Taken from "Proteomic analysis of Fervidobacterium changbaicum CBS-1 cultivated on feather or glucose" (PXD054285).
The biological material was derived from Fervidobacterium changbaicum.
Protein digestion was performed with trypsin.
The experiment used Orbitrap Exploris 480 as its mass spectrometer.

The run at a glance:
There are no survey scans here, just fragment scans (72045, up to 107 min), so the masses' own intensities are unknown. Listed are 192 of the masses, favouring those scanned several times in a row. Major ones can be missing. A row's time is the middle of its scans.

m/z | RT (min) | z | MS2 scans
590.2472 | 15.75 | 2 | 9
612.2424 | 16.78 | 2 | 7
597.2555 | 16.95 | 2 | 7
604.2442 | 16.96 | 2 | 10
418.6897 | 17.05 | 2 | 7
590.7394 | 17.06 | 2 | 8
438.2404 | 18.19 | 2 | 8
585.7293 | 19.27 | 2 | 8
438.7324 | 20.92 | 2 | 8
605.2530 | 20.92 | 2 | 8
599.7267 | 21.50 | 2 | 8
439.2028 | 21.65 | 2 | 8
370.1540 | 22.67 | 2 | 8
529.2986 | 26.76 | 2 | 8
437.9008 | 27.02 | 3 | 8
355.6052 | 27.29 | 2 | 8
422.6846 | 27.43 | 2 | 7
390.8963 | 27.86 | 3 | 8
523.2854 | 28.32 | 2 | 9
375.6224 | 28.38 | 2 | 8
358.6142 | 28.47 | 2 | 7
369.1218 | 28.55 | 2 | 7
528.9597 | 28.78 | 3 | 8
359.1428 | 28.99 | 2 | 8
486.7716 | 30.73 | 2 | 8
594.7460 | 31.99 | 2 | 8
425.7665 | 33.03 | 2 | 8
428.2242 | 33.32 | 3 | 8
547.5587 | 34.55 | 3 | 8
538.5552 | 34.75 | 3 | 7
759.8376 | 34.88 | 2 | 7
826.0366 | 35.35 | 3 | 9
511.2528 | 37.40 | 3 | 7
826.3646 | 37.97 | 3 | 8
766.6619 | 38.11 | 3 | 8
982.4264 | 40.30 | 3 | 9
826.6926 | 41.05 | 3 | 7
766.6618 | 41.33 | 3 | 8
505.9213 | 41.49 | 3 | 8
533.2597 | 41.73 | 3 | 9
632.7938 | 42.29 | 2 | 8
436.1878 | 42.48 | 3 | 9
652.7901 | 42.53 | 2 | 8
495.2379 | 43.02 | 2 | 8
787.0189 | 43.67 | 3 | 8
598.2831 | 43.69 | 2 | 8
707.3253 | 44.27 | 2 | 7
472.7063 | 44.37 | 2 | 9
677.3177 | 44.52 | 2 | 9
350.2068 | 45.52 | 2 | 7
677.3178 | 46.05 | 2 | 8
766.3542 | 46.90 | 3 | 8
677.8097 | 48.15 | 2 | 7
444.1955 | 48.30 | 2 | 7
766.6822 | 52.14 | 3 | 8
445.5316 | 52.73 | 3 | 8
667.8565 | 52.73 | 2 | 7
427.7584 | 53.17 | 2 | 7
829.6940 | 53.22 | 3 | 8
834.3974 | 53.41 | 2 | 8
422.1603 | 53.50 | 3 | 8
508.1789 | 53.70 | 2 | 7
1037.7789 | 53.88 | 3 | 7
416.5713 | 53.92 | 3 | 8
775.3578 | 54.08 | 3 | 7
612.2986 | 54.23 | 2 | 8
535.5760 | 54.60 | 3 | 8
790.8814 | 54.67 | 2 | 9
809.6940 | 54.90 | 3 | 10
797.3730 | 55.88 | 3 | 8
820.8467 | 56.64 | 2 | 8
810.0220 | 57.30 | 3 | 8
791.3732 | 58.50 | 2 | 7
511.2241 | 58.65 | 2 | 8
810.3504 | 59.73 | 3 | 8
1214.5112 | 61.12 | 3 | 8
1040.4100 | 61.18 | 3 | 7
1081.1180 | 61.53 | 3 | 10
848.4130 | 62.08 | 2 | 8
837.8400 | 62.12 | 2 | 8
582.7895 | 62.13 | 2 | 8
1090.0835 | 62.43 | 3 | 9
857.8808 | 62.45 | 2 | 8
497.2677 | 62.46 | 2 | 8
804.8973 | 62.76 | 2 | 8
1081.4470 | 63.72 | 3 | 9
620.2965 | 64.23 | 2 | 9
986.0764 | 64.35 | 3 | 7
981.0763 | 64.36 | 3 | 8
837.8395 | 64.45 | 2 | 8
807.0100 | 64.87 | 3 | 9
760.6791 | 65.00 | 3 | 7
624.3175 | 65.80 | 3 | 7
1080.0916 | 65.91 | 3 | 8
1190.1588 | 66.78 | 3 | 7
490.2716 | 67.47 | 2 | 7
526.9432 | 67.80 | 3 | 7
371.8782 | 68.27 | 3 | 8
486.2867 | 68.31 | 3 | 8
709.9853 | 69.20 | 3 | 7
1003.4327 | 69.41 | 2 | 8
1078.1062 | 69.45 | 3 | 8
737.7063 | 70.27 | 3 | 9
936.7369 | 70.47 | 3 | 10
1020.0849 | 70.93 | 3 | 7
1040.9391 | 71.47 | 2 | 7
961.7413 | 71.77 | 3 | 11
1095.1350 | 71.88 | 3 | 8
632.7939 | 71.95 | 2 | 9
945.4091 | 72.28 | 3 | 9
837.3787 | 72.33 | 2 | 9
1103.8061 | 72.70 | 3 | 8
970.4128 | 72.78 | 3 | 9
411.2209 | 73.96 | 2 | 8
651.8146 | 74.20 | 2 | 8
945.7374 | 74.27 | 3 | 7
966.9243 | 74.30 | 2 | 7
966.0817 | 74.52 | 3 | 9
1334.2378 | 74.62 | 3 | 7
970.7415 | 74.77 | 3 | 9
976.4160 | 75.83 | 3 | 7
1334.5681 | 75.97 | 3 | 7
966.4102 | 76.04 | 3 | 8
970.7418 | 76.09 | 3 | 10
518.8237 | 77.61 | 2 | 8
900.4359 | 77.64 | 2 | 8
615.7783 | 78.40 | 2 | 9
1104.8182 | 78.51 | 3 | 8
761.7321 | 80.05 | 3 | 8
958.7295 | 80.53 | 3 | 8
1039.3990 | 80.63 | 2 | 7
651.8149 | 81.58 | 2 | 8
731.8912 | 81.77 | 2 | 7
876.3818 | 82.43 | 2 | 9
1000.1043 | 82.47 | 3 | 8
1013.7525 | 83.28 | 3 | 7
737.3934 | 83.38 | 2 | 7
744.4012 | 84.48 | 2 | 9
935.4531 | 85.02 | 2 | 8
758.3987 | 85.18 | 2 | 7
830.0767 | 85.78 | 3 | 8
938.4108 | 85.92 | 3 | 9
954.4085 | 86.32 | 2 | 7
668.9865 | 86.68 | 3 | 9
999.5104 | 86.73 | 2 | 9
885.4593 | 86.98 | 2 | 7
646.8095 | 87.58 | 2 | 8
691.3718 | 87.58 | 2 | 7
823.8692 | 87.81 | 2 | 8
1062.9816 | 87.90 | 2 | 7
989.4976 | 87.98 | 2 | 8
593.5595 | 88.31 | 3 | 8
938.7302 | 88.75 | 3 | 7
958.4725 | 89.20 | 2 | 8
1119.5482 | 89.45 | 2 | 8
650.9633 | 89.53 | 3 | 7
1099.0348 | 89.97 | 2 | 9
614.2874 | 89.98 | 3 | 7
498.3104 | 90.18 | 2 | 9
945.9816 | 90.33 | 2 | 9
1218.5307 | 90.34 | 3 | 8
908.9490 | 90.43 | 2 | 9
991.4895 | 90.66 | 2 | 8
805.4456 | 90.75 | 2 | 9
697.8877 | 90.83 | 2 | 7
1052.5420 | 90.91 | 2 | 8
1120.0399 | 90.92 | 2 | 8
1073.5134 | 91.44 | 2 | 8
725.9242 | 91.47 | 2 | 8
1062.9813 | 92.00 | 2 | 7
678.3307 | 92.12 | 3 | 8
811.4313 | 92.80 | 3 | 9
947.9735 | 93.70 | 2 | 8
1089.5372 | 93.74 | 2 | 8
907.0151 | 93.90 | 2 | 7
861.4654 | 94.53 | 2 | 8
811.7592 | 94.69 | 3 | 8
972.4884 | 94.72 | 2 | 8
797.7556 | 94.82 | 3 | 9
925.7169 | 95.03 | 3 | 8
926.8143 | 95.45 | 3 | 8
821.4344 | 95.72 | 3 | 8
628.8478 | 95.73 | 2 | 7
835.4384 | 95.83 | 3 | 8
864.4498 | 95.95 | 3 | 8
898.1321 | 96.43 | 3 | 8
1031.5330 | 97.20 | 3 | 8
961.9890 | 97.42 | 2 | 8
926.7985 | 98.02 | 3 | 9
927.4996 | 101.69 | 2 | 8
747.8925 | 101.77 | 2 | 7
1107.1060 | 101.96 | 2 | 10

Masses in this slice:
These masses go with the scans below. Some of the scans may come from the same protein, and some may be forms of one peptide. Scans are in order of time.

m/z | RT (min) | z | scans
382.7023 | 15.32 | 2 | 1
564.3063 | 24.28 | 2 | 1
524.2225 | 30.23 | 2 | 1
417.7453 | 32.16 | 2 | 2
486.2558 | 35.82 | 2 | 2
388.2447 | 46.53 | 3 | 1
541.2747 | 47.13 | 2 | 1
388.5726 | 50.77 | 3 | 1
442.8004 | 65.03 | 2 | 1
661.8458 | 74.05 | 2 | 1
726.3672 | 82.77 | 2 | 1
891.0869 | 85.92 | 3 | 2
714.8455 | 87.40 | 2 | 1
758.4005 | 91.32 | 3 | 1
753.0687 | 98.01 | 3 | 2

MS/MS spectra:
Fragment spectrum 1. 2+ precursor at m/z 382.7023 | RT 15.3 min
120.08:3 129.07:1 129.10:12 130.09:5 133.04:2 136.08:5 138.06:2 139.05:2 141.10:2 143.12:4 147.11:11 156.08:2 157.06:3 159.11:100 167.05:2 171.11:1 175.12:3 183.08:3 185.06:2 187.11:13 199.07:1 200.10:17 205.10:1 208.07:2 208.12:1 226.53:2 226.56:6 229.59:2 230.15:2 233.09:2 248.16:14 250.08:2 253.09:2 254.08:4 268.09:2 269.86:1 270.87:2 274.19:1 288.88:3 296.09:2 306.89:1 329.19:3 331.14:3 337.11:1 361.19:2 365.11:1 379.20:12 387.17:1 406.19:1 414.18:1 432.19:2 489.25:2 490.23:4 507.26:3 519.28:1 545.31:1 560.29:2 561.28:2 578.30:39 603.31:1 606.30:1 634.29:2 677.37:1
Interpreted peaks: 147.11 = y1 +K, 248.16 = y2 +T, 379.20 = y3 +M, 507.26 = y4 +Q, 578.30 = y5 +A, 677.37 = y6 +V, 187.11 = b2 +SV, 129.10 = y1-H2O, 130.09 = y1-NH3, 361.19 = y3-H2O, 489.25 = y4-H2O, 490.23 = y4-NH3, 560.29 = y5-H2O, 159.11 = a2, 230.15 = a3, 143.12 = VA-CO internal, 171.11 = VA internal, 200.10 = AQ internal, 205.10 = MT-CO internal, 233.09 = MT internal, 331.14 = AQM internal, 432.19 = AQMT internal
Ranking:
- SVAQMTK (confidence 99%)
Protein: Large ribosomal subunit protein uL10 (rplJ, A0ABX5QU46)

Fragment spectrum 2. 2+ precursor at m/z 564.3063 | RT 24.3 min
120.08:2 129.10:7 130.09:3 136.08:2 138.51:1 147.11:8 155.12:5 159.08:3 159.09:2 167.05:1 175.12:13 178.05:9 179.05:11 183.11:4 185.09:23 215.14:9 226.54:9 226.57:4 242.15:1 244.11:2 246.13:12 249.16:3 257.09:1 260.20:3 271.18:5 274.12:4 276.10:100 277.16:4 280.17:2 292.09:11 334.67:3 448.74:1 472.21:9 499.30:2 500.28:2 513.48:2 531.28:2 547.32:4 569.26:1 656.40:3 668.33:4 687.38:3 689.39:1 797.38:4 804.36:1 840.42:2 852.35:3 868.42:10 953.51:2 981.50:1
Interpreted peaks: 147.11 = y1 +K, 260.20 = y2 +I, 656.40 = y6, 472.21 = b4, 569.26 = b5 +P, 668.33 = b6 +V, 334.67 = b6(2+), 797.38 = b7 +E, 868.42 = b8 +A, 981.50 = b9 +I, 129.10 = y1-H2O, 130.09 = y1-NH3, 953.51 = y9-H2O, 840.42 = a8
Ranking:
- READPVEAIK (confidence 99%)
Protein: Large ribosomal subunit protein uL10 (rplJ, A0ABX5QU46)

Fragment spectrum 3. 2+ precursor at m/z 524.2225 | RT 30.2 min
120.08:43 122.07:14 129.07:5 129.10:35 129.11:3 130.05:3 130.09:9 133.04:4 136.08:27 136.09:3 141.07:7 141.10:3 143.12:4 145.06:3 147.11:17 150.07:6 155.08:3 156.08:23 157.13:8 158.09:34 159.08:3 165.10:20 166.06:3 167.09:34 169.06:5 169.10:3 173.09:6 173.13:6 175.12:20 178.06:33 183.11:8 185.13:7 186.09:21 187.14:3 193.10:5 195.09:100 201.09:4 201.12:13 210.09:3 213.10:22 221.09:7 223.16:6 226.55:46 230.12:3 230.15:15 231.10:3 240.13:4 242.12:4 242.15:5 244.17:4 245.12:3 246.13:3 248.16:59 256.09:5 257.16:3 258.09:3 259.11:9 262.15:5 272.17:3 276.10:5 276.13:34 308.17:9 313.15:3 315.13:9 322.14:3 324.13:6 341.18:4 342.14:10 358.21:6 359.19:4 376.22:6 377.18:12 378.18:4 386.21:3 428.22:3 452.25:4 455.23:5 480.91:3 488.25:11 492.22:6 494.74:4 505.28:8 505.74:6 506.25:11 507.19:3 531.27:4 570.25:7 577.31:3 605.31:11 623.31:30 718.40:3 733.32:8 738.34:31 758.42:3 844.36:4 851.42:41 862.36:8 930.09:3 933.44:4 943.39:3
Interpreted peaks: 156.08 = y1 +H, 213.10 = y2 +G, 342.14 = y3 +E, 455.23 = y4 +I, 570.25 = y5 +D, 733.32 = y6 +Y, 862.36 = y7 +E, 186.09 = b2 +NA, 315.13 = b3 +E, 195.09 = y2-H2O, 324.13 = y3-H2O, 169.06 = b2-NH3, 158.09 = a2, 136.08 = Imm-Y
Ranking:
- NAEYDIEGH (confidence 95%)
Protein: Large ribosomal subunit protein uL10 (rplJ, A0ABX5QU46)

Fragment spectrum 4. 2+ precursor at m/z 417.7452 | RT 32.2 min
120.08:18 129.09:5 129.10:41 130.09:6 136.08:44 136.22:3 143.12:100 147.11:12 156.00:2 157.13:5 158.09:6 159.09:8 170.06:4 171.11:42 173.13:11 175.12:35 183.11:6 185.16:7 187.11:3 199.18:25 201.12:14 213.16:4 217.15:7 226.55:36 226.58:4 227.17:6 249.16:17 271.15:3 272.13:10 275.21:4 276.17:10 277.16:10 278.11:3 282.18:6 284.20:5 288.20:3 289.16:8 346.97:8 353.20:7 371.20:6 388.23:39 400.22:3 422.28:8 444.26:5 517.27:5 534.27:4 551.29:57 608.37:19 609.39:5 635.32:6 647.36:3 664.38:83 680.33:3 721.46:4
Interpreted peaks: 175.12 = y1 +R, 289.16 = y2 +N, 388.23 = y3 +V, 551.29 = y4 +Y, 664.38 = y5 +L, 171.11 = b2 +AV, 284.20 = b3 +L, 158.09 = y1-NH3, 271.15 = y2-H2O, 272.13 = y2-NH3, 371.20 = y3-NH3, 534.27 = y4-NH3, 143.12 = a2, 185.16 = VL-CO internal, 213.16 = VL internal, 249.16 = LY-CO internal, 277.16 = LY internal, 136.08 = Imm-Y
Ranking:
- AVLYVNR (confidence 98%)
Protein: Large ribosomal subunit protein uL10 (rplJ, A0ABX5QU46)

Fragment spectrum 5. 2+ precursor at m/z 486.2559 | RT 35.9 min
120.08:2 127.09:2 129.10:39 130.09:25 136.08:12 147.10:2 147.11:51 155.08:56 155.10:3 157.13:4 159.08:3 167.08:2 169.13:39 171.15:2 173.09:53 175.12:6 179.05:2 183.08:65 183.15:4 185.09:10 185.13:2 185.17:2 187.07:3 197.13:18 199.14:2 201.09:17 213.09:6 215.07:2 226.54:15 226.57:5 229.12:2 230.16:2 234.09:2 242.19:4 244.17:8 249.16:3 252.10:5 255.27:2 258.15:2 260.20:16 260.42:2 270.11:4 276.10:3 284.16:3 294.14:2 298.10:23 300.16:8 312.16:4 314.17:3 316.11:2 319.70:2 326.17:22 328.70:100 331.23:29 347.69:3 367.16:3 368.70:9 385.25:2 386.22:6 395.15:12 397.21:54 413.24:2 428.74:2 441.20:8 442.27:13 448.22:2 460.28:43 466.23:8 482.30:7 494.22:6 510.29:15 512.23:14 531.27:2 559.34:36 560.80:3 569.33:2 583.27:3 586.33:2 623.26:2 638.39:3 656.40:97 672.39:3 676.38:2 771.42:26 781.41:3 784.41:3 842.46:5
Against scan 2, the neutral mass is about 156.10 Da lighter. Shared peaks include scan 2's y1, y2 and y6. Moved by the same mass: that scan's b4 to 316.11 (b3 here), b6 to 512.23 (b5 here).
Interpreted peaks: 147.11 = y1 +K, 260.20 = y2 +I, 331.23 = y3 +A, 460.28 = y4 +E, 559.34 = y5 +V, 656.40 = y6 +P, 328.70 = y6(2+), 771.42 = y7 +D, 386.22 = y7(2+), 842.46 = y8 +A, 201.09 = b2 +EA, 316.11 = b3 +D, 512.23 = b5 +PV, 129.10 = y1-H2O, 130.09 = y1-NH3, 242.19 = y2-H2O, 442.27 = y4-H2O, 638.39 = y6-H2O, 319.70 = y6-H2O(2+), 183.08 = b2-H2O, 298.10 = b3-H2O, 395.15 = b4-H2O, 494.22 = b5-H2O, 173.09 = a2, 157.13 = AI-CO internal, 159.08 = AD-CO internal, 169.13 = PV-CO internal, 185.09 = DP-CO internal, 185.13 = AI internal, 187.07 = AD internal, 197.13 = PV internal, 213.09 = DP internal, 229.12 = VE internal, 300.16 = VEA internal, 312.16 = DPV internal, 314.17 = EAI internal, 326.17 = PVE internal, 397.21 = PVEA internal, 413.24 = VEAI internal, 441.20 = DPVE internal, 510.29 = PVEAI internal
Ranking:
- EADPVEAIK (confidence 99%)
Protein: Large ribosomal subunit protein uL10 (rplJ, A0ABX5QU46)

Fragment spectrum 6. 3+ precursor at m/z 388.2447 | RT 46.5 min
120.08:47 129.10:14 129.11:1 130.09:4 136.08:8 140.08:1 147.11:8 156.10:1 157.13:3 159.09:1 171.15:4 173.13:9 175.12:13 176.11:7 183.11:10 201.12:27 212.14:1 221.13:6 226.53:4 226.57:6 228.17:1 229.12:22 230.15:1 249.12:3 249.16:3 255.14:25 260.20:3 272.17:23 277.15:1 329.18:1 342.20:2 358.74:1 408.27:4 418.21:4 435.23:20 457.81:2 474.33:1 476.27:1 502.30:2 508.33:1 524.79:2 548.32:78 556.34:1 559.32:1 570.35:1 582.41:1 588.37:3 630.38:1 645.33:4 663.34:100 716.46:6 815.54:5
Interpreted peaks: 147.11 = y1 +K, 260.20 = y2 +L, 474.33 = y4 +TL, 588.37 = y5 +N, 716.46 = y6 +K, 358.74 = y6(2+), 815.54 = y7 +V, 408.27 = y7(2+), 457.81 = y8(2+) +V, 508.33 = y9(2+) +T, 249.12 = b2 +FT, 129.10 = y1-H2O, 130.09 = y1-NH3, 221.13 = a2, 120.08 = Imm-F
Ranking:
- FTVVKNTLLK (confidence 99%)
Protein: Large ribosomal subunit protein uL10 (rplJ, A0ABX5QU46)

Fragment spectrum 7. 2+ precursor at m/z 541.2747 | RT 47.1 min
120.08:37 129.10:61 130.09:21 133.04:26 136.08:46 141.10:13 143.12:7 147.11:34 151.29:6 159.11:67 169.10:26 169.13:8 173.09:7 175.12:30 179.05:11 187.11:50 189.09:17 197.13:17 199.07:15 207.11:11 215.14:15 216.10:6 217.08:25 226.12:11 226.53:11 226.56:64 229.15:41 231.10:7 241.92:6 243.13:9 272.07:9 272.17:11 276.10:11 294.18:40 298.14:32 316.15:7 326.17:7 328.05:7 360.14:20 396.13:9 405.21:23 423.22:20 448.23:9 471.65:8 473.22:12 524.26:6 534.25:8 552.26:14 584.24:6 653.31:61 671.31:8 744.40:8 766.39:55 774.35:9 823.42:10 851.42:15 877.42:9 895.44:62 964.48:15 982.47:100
Interpreted peaks: 147.11 = y1 +K, 294.18 = y2 +F, 423.22 = y3 +E, 552.26 = y4 +E, 653.31 = y5 +T, 766.39 = y6 +L, 895.44 = y7 +E, 448.23 = y7(2+), 982.47 = y8 +S, 187.11 = b2 +VS, 316.15 = b3 +E, 129.10 = y1-H2O, 130.09 = y1-NH3, 405.21 = y3-H2O, 534.25 = y4-H2O, 877.42 = y7-H2O, 169.10 = b2-H2O, 298.14 = b3-H2O, 159.11 = a2, 189.09 = SE-CO internal, 197.13 = LT-H2O internal, 199.07 = SE-H2O internal, 215.14 = LT internal, 217.08 = SE internal, 231.10 = TE internal, 243.13 = EL internal, 360.14 = TEE internal, 473.22 = ELTE internal, 120.08 = Imm-F
Ranking:
- VSELTEEFK (confidence 99%)
Protein: Large ribosomal subunit protein uL10 (rplJ, A0ABX5QU46)

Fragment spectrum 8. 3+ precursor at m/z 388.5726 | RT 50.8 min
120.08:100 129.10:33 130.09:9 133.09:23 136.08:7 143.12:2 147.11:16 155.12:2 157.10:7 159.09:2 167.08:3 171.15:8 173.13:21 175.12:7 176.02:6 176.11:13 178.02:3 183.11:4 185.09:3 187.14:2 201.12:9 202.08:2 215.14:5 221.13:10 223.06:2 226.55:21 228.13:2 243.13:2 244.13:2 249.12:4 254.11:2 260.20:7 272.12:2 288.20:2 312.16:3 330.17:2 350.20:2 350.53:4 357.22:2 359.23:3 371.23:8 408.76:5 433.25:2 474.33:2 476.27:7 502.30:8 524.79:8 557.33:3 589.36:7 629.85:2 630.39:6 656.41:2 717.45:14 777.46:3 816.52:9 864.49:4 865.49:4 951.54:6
Relative to scan 6, this peptide measures about 0.98 Da heavier. Recurring here: that scan's b2, y1, y2 and y4. Moved by the same mass, divided by the ion's charge: that scan's y5 to 589.36, y6 to 717.45, y6(2+) to 359.23, y7 to 816.52, y7(2+) to 408.76.
Interpreted peaks: 147.11 = y1 +K, 260.20 = y2 +L, 187.14 = y3(2+) +L, 474.33 = y4 +T, 589.36 = y5 +N[+0.9840], 717.45 = y6 +K, 359.23 = y6(2+), 816.52 = y7 +V, 408.76 = y7(2+), 249.12 = b2 +FT, 129.10 = y1-H2O, 130.09 = y1-NH3, 221.13 = a2, 173.13 = TV-CO internal, 183.11 = TV-H2O internal, 201.12 = TV internal, 215.14 = TL internal, 244.13 = KN[+0.9840] internal, 120.08 = Imm-F
Ranking:
- FTVVKN[+0.9840]TLLK (confidence 99%)
Protein: Large ribosomal subunit protein uL10 (rplJ, A0ABX5QU46)

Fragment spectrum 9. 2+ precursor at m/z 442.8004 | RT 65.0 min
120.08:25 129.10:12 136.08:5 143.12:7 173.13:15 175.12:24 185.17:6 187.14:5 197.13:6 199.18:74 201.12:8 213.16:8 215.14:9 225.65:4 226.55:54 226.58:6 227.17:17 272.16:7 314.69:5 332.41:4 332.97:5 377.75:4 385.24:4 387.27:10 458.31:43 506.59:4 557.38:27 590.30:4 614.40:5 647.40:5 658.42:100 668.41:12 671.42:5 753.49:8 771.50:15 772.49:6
Interpreted peaks: 175.12 = y1 +R, 387.27 = y3 +LV, 458.31 = y4 +A, 557.38 = y5 +V, 658.42 = y6 +T, 771.50 = y7 +L, 227.17 = b2 +LL, 753.49 = y7-H2O, 199.18 = a2, 173.13 = TV-CO internal, 185.17 = LV-CO internal, 187.14 = LT-CO internal, 197.13 = LT-H2O internal, 201.12 = TV internal, 213.16 = LV internal, 215.14 = LT internal, 272.16 = TVA internal, 385.24 = LTVA internal
Ranking:
- LLTVALVR (confidence 98%)
Protein: Fic family protein (CBS1_08700, A0ABX5QTR1)

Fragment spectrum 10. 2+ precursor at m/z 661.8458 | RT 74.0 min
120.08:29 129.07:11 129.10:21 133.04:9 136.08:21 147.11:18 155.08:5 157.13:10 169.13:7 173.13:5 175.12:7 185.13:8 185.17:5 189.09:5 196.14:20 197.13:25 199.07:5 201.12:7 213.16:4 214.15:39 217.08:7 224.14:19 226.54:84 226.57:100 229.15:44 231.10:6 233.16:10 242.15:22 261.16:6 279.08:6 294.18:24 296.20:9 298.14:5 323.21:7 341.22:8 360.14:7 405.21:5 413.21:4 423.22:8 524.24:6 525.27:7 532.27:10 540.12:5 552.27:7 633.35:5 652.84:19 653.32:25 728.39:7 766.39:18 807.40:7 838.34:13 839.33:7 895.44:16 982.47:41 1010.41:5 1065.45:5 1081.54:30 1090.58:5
Compared with scan 7, the neutral mass is about 241.14 Da heavier. The peaks in common include scan 7's y1, y2, y3, y4, y5, y6, y7 and y8.
Interpreted peaks: 147.11 = y1 +K, 294.18 = y2 +F, 423.22 = y3 +E, 552.27 = y4 +E, 653.32 = y5 +T, 766.39 = y6 +L, 895.44 = y7 +E, 982.47 = y8 +S, 1081.54 = y9 +V, 242.15 = b2 +QL, 341.22 = b3 +V, 129.10 = y1-H2O, 405.21 = y3-H2O, 532.27 = y9-H2O(2+), 224.14 = b2-H2O, 323.21 = b3-H2O, 214.15 = a2, 652.84 = p-H2O(2+), 360.14 = TEE internal, 120.08 = Imm-F
Ranking:
- QLVSELTEEFK (confidence 99%)
Protein: Large ribosomal subunit protein uL10 (rplJ, A0ABX5QU46)

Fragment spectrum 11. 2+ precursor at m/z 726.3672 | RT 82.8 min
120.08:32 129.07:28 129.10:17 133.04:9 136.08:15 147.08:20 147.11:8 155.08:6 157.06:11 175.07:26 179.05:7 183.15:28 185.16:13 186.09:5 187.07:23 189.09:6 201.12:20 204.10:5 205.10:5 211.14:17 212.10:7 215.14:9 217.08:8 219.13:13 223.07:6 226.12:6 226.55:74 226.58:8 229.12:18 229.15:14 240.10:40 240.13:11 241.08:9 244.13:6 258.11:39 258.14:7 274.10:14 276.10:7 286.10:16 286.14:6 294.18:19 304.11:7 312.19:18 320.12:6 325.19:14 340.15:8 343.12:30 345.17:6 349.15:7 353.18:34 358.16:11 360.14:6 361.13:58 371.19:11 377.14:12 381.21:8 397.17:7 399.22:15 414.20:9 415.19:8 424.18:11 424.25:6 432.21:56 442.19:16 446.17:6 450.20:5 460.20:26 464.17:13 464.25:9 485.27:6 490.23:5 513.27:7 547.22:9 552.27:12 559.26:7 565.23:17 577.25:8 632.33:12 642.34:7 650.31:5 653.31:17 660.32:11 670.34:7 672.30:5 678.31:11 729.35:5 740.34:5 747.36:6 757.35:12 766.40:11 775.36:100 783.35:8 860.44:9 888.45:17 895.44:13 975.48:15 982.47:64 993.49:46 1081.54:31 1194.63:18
Relative to scan 10, this peptide measures about 129.04 Da heavier. Recurring here: scan 10's y1, y2, y4, y5, y6, y7, y8 and y9. Moved by the same mass: that scan's b2 to 371.19 (b3 here).
Interpreted peaks: 147.11 = y1 +K, 294.18 = y2 +F, 552.27 = y4 +EE, 653.31 = y5 +T, 766.40 = y6 +L, 895.44 = y7 +E, 982.47 = y8 +S, 1081.54 = y9 +V, 1194.63 = y10 +L, 258.11 = b2 +EQ, 371.19 = b3 +L, 129.10 = y1-H2O, 240.10 = b2-H2O, 241.08 = b2-NH3, 353.18 = b3-H2O, 360.14 = TEE internal, 120.08 = Imm-F
Ranking:
- EQLVSELTEEFK (confidence 99%)
Protein: Large ribosomal subunit protein uL10 (rplJ, A0ABX5QU46)

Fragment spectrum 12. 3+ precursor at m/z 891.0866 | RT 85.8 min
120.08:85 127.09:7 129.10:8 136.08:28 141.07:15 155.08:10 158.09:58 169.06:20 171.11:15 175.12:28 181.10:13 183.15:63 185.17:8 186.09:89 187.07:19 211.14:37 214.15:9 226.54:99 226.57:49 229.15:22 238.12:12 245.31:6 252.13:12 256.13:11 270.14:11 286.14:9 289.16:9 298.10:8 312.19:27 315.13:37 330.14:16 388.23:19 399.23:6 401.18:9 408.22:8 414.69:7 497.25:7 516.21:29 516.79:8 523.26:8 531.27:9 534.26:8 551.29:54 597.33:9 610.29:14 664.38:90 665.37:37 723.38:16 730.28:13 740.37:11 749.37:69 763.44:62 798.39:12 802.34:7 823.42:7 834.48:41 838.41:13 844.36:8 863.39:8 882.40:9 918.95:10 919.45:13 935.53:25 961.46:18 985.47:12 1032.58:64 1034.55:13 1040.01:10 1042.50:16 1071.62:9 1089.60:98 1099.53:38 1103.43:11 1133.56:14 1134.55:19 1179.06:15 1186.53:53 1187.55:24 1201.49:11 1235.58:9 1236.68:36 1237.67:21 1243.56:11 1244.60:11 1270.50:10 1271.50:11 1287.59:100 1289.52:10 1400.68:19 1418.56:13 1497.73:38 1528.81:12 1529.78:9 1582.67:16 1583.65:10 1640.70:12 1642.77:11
Compared with scan 4, this peptide measures about 1836.76 Da heavier. Recurring here: scan 4's y1, y2, y3, y4 and y5.
Interpreted peaks: 175.12 = y1 +R, 289.16 = y2 +N, 388.23 = y3 +V, 551.29 = y4 +Y, 664.38 = y5 +L, 763.44 = y6 +V, 834.48 = y7 +A, 935.53 = y8 +T, 1032.58 = y9 +P, 516.79 = y9(2+), 1089.60 = y10 +G, 1236.68 = y11 +F, 918.95 = y17(2+), 1040.01 = y19(2+) +IE, 1179.06 = y21(2+) +YD, 186.09 = b2 +NA, 315.13 = b3 +E, 534.26 = y4-NH3, 169.06 = b2-NH3, 298.10 = b3-NH3, 1270.50 = b12-H2O, 1418.56 = b13-NH3, 158.09 = a2, 127.09 = GP-CO internal, 155.08 = GP internal, 171.11 = AV internal, 187.07 = EG internal, 238.12 = GPT-H2O internal, 252.13 = PTA-H2O internal, 256.13 = GPT internal, 270.14 = PTA internal, 120.08 = Imm-F, 136.08 = Imm-Y, 919.45 = y17(2+) iso1, 1271.50 = b12-H2O iso1
Ranking:
- NAEYDIEGHDGSFFGPTAVLYVNR (confidence 99%)
Protein: Large ribosomal subunit protein uL10 (rplJ, A0ABX5QU46)

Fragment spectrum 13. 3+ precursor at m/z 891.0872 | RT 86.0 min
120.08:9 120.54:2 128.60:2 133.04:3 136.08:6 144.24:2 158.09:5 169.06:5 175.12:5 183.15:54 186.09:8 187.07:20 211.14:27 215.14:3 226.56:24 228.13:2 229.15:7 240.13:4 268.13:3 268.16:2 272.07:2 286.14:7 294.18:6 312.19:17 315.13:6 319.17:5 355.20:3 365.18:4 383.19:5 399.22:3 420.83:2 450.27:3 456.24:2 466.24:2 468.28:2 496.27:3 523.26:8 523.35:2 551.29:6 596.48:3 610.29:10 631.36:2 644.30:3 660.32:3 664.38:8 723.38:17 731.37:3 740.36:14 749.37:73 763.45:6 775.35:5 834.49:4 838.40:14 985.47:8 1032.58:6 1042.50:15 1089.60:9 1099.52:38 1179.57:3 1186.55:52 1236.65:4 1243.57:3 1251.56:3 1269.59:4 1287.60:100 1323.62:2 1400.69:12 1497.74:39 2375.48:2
The same precursor as scan 12 and at about the same time. Recurring here: scan 12's b3, y1, y4, y5, y6, y7, y9 and y10.
Interpreted peaks: 175.12 = y1 +R, 551.29 = y4 +YVN, 664.38 = y5 +L, 763.45 = y6 +V, 834.49 = y7 +A, 468.28 = y8(2+) +T, 1032.58 = y9 +P, 1089.60 = y10 +G, 1243.57 = y22(2+), 186.09 = b2 +NA, 315.13 = b3 +E, 169.06 = b2-NH3, 158.09 = a2, 120.08 = Imm-F, 136.08 = Imm-Y
Ranking:
- NAEYDIEGHDGSFFGPTAVLYVNR (confidence 90%)
Protein: Large ribosomal subunit protein uL10 (rplJ, A0ABX5QU46)

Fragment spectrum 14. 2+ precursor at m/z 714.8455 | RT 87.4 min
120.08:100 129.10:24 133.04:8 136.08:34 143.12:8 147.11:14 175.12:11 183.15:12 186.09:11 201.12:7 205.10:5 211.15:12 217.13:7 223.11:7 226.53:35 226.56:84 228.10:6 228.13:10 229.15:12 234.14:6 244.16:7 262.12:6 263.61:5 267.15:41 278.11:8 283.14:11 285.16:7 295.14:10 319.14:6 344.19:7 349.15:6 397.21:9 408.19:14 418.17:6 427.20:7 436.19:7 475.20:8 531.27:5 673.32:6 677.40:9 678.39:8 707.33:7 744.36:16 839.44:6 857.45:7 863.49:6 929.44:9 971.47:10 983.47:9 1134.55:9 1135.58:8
Interpreted peaks: 147.11 = y1 +K, 234.14 = y2 +S, 397.21 = y3 +Y, 673.32 = y5 +FE, 744.36 = y6 +A, 857.45 = y7 +L, 971.47 = y8 +N, 1134.55 = y9 +Y, 295.14 = b2 +FF, 129.10 = y1-H2O, 839.44 = y7-H2O, 267.15 = a2, 120.08 = Imm-F, 136.08 = Imm-Y
Ranking:
- FFYNLAFEYSK (confidence 99%)
Protein: Fic family protein (CBS1_08700, A0ABX5QTR1)

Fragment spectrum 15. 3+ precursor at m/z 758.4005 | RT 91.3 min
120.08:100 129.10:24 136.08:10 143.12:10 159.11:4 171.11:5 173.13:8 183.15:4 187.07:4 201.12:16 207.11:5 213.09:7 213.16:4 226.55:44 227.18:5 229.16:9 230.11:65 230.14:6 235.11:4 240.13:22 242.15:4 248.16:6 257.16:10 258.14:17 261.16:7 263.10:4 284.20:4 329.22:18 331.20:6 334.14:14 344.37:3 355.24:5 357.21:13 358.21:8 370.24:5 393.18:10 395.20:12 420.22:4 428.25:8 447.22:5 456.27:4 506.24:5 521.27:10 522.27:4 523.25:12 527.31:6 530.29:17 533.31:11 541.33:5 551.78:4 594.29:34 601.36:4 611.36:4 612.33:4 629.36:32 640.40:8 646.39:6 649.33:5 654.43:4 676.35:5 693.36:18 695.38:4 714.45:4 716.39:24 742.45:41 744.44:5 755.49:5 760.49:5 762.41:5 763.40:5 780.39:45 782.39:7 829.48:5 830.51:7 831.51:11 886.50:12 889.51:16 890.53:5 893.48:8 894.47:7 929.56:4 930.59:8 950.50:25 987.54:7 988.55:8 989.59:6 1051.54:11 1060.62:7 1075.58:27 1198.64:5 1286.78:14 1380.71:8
Interpreted peaks: 248.16 = y2 +TK, 395.20 = y3 +M[+15.9949], 523.25 = y4 +Q, 594.29 = y5 +A, 693.36 = y6 +V, 780.39 = y7 +S, 893.48 = y8 +L, 950.50 = y9 +G, 1051.54 = y10 +T, 530.29 = b5, 629.36 = b6 +V, 742.45 = b7 +L, 889.51 = b8 +F, 1075.58 = b10 +AD, 1380.71 = b13 +FTG, 129.10 = y1-H2O, 331.20 = y3-CH4SO, 506.24 = y4-NH3, 716.39 = y7-CH4SO, 829.48 = y8-CH4SO, 886.50 = y9-CH4SO, 987.54 = y10-CH4SO, 611.36 = b6-H2O, 612.33 = b6-NH3, 714.45 = a7, 240.13 = GLS-H2O internal, 258.14 = GLS internal, 334.14 = FAD internal, 357.21 = GLSV internal, 447.22 = LFAD internal, 120.08 = Imm-F
Ranking:
- KNSSLVLFADFTGLSVAQM[+15.9949]TK (confidence 99%)
Protein: Large ribosomal subunit protein uL10 (rplJ, A0ABX5QU46)

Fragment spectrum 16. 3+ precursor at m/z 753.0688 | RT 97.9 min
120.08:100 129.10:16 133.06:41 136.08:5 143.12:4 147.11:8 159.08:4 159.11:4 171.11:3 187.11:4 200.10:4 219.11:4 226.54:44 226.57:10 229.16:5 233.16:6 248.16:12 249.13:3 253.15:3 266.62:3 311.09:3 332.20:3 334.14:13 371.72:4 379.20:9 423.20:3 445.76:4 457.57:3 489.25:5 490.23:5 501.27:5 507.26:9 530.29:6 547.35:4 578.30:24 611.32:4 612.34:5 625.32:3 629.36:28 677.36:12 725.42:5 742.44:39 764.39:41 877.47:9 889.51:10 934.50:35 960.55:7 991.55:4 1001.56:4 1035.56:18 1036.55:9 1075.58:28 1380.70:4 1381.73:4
Relative to scan 15, the neutral mass is about 16.00 Da lighter. The peaks in common include that scan's b5, b6, b7, b8, b10, b13 and y2. Shifted by that mass: that scan's y3 to 379.20, y4 to 507.26, y5 to 578.30, y6 to 677.36, y7 to 764.39.
Interpreted peaks: 147.11 = y1 +K, 248.16 = y2 +T, 379.20 = y3 +M, 507.26 = y4 +Q, 578.30 = y5 +A, 677.36 = y6 +V, 764.39 = y7 +S, 877.47 = y8 +L, 934.50 = y9 +G, 1035.56 = y10 +T, 530.29 = b5, 629.36 = b6 +V, 742.44 = b7 +L, 371.72 = b7(2+), 889.51 = b8 +F, 960.55 = b9 +A, 1075.58 = b10 +D, 1380.70 = b13 +FTG, 129.10 = y1-H2O, 489.25 = y4-H2O, 490.23 = y4-NH3, 200.10 = b4-H2O(2+), 612.34 = b6-NH3, 725.42 = b7-NH3, 143.12 = GL-CO internal, 159.08 = TG internal, 159.11 = SV-CO internal, 171.11 = GL internal, 187.11 = SV internal, 219.11 = FA internal, 332.20 = LFA internal, 334.14 = FAD internal, 120.08 = Imm-F
Ranking:
- KNSSLVLFADFTGLSVAQMTK (confidence 99%)
Protein: Large ribosomal subunit protein uL10 (rplJ, A0ABX5QU46)

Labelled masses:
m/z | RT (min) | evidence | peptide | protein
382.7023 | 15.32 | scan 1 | SVAQMTK | rplJ
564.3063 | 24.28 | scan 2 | READPVEAIK | rplJ
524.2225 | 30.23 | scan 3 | NAEYDIEGH | rplJ
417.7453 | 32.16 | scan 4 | AVLYVNR | rplJ
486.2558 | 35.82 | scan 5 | EADPVEAIK | rplJ
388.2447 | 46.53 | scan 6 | FTVVKNTLLK | rplJ
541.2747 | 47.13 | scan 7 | VSELTEEFK | rplJ
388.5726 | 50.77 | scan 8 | FTVVKN[+0.9840]TLLK | rplJ
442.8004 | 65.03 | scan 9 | LLTVALVR | Fic family protein (A0ABX5QTR1)
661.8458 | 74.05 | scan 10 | QLVSELTEEFK | rplJ
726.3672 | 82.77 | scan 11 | EQLVSELTEEFK | rplJ
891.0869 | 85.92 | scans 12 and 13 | NAEYDIEGHDGSFFGPTAVLYVNR | rplJ
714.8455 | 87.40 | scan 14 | FFYNLAFEYSK | Fic family protein (A0ABX5QTR1)
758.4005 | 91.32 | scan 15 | KNSSLVLFADFTGLSVAQM[+15.9949]TK | rplJ
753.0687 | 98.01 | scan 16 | KNSSLVLFADFTGLSVAQMTK | rplJ

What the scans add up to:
- Scans 1, 2, 3, 4, 5, 6, 7, 8, 10, 11, 12, 13, 15 and 16: 11 peptides of Large ribosomal subunit protein uL10 (rplJ, A0ABX5QU46). These scans cover residues 8-39, 54-63 and 68-100 of its 182 residues.
- Scans 9 and 14: 2 peptides of Fic family protein (CBS1_08700, A0ABX5QTR1). These scans cover residues 116-126 and 131-138 of its 362 residues.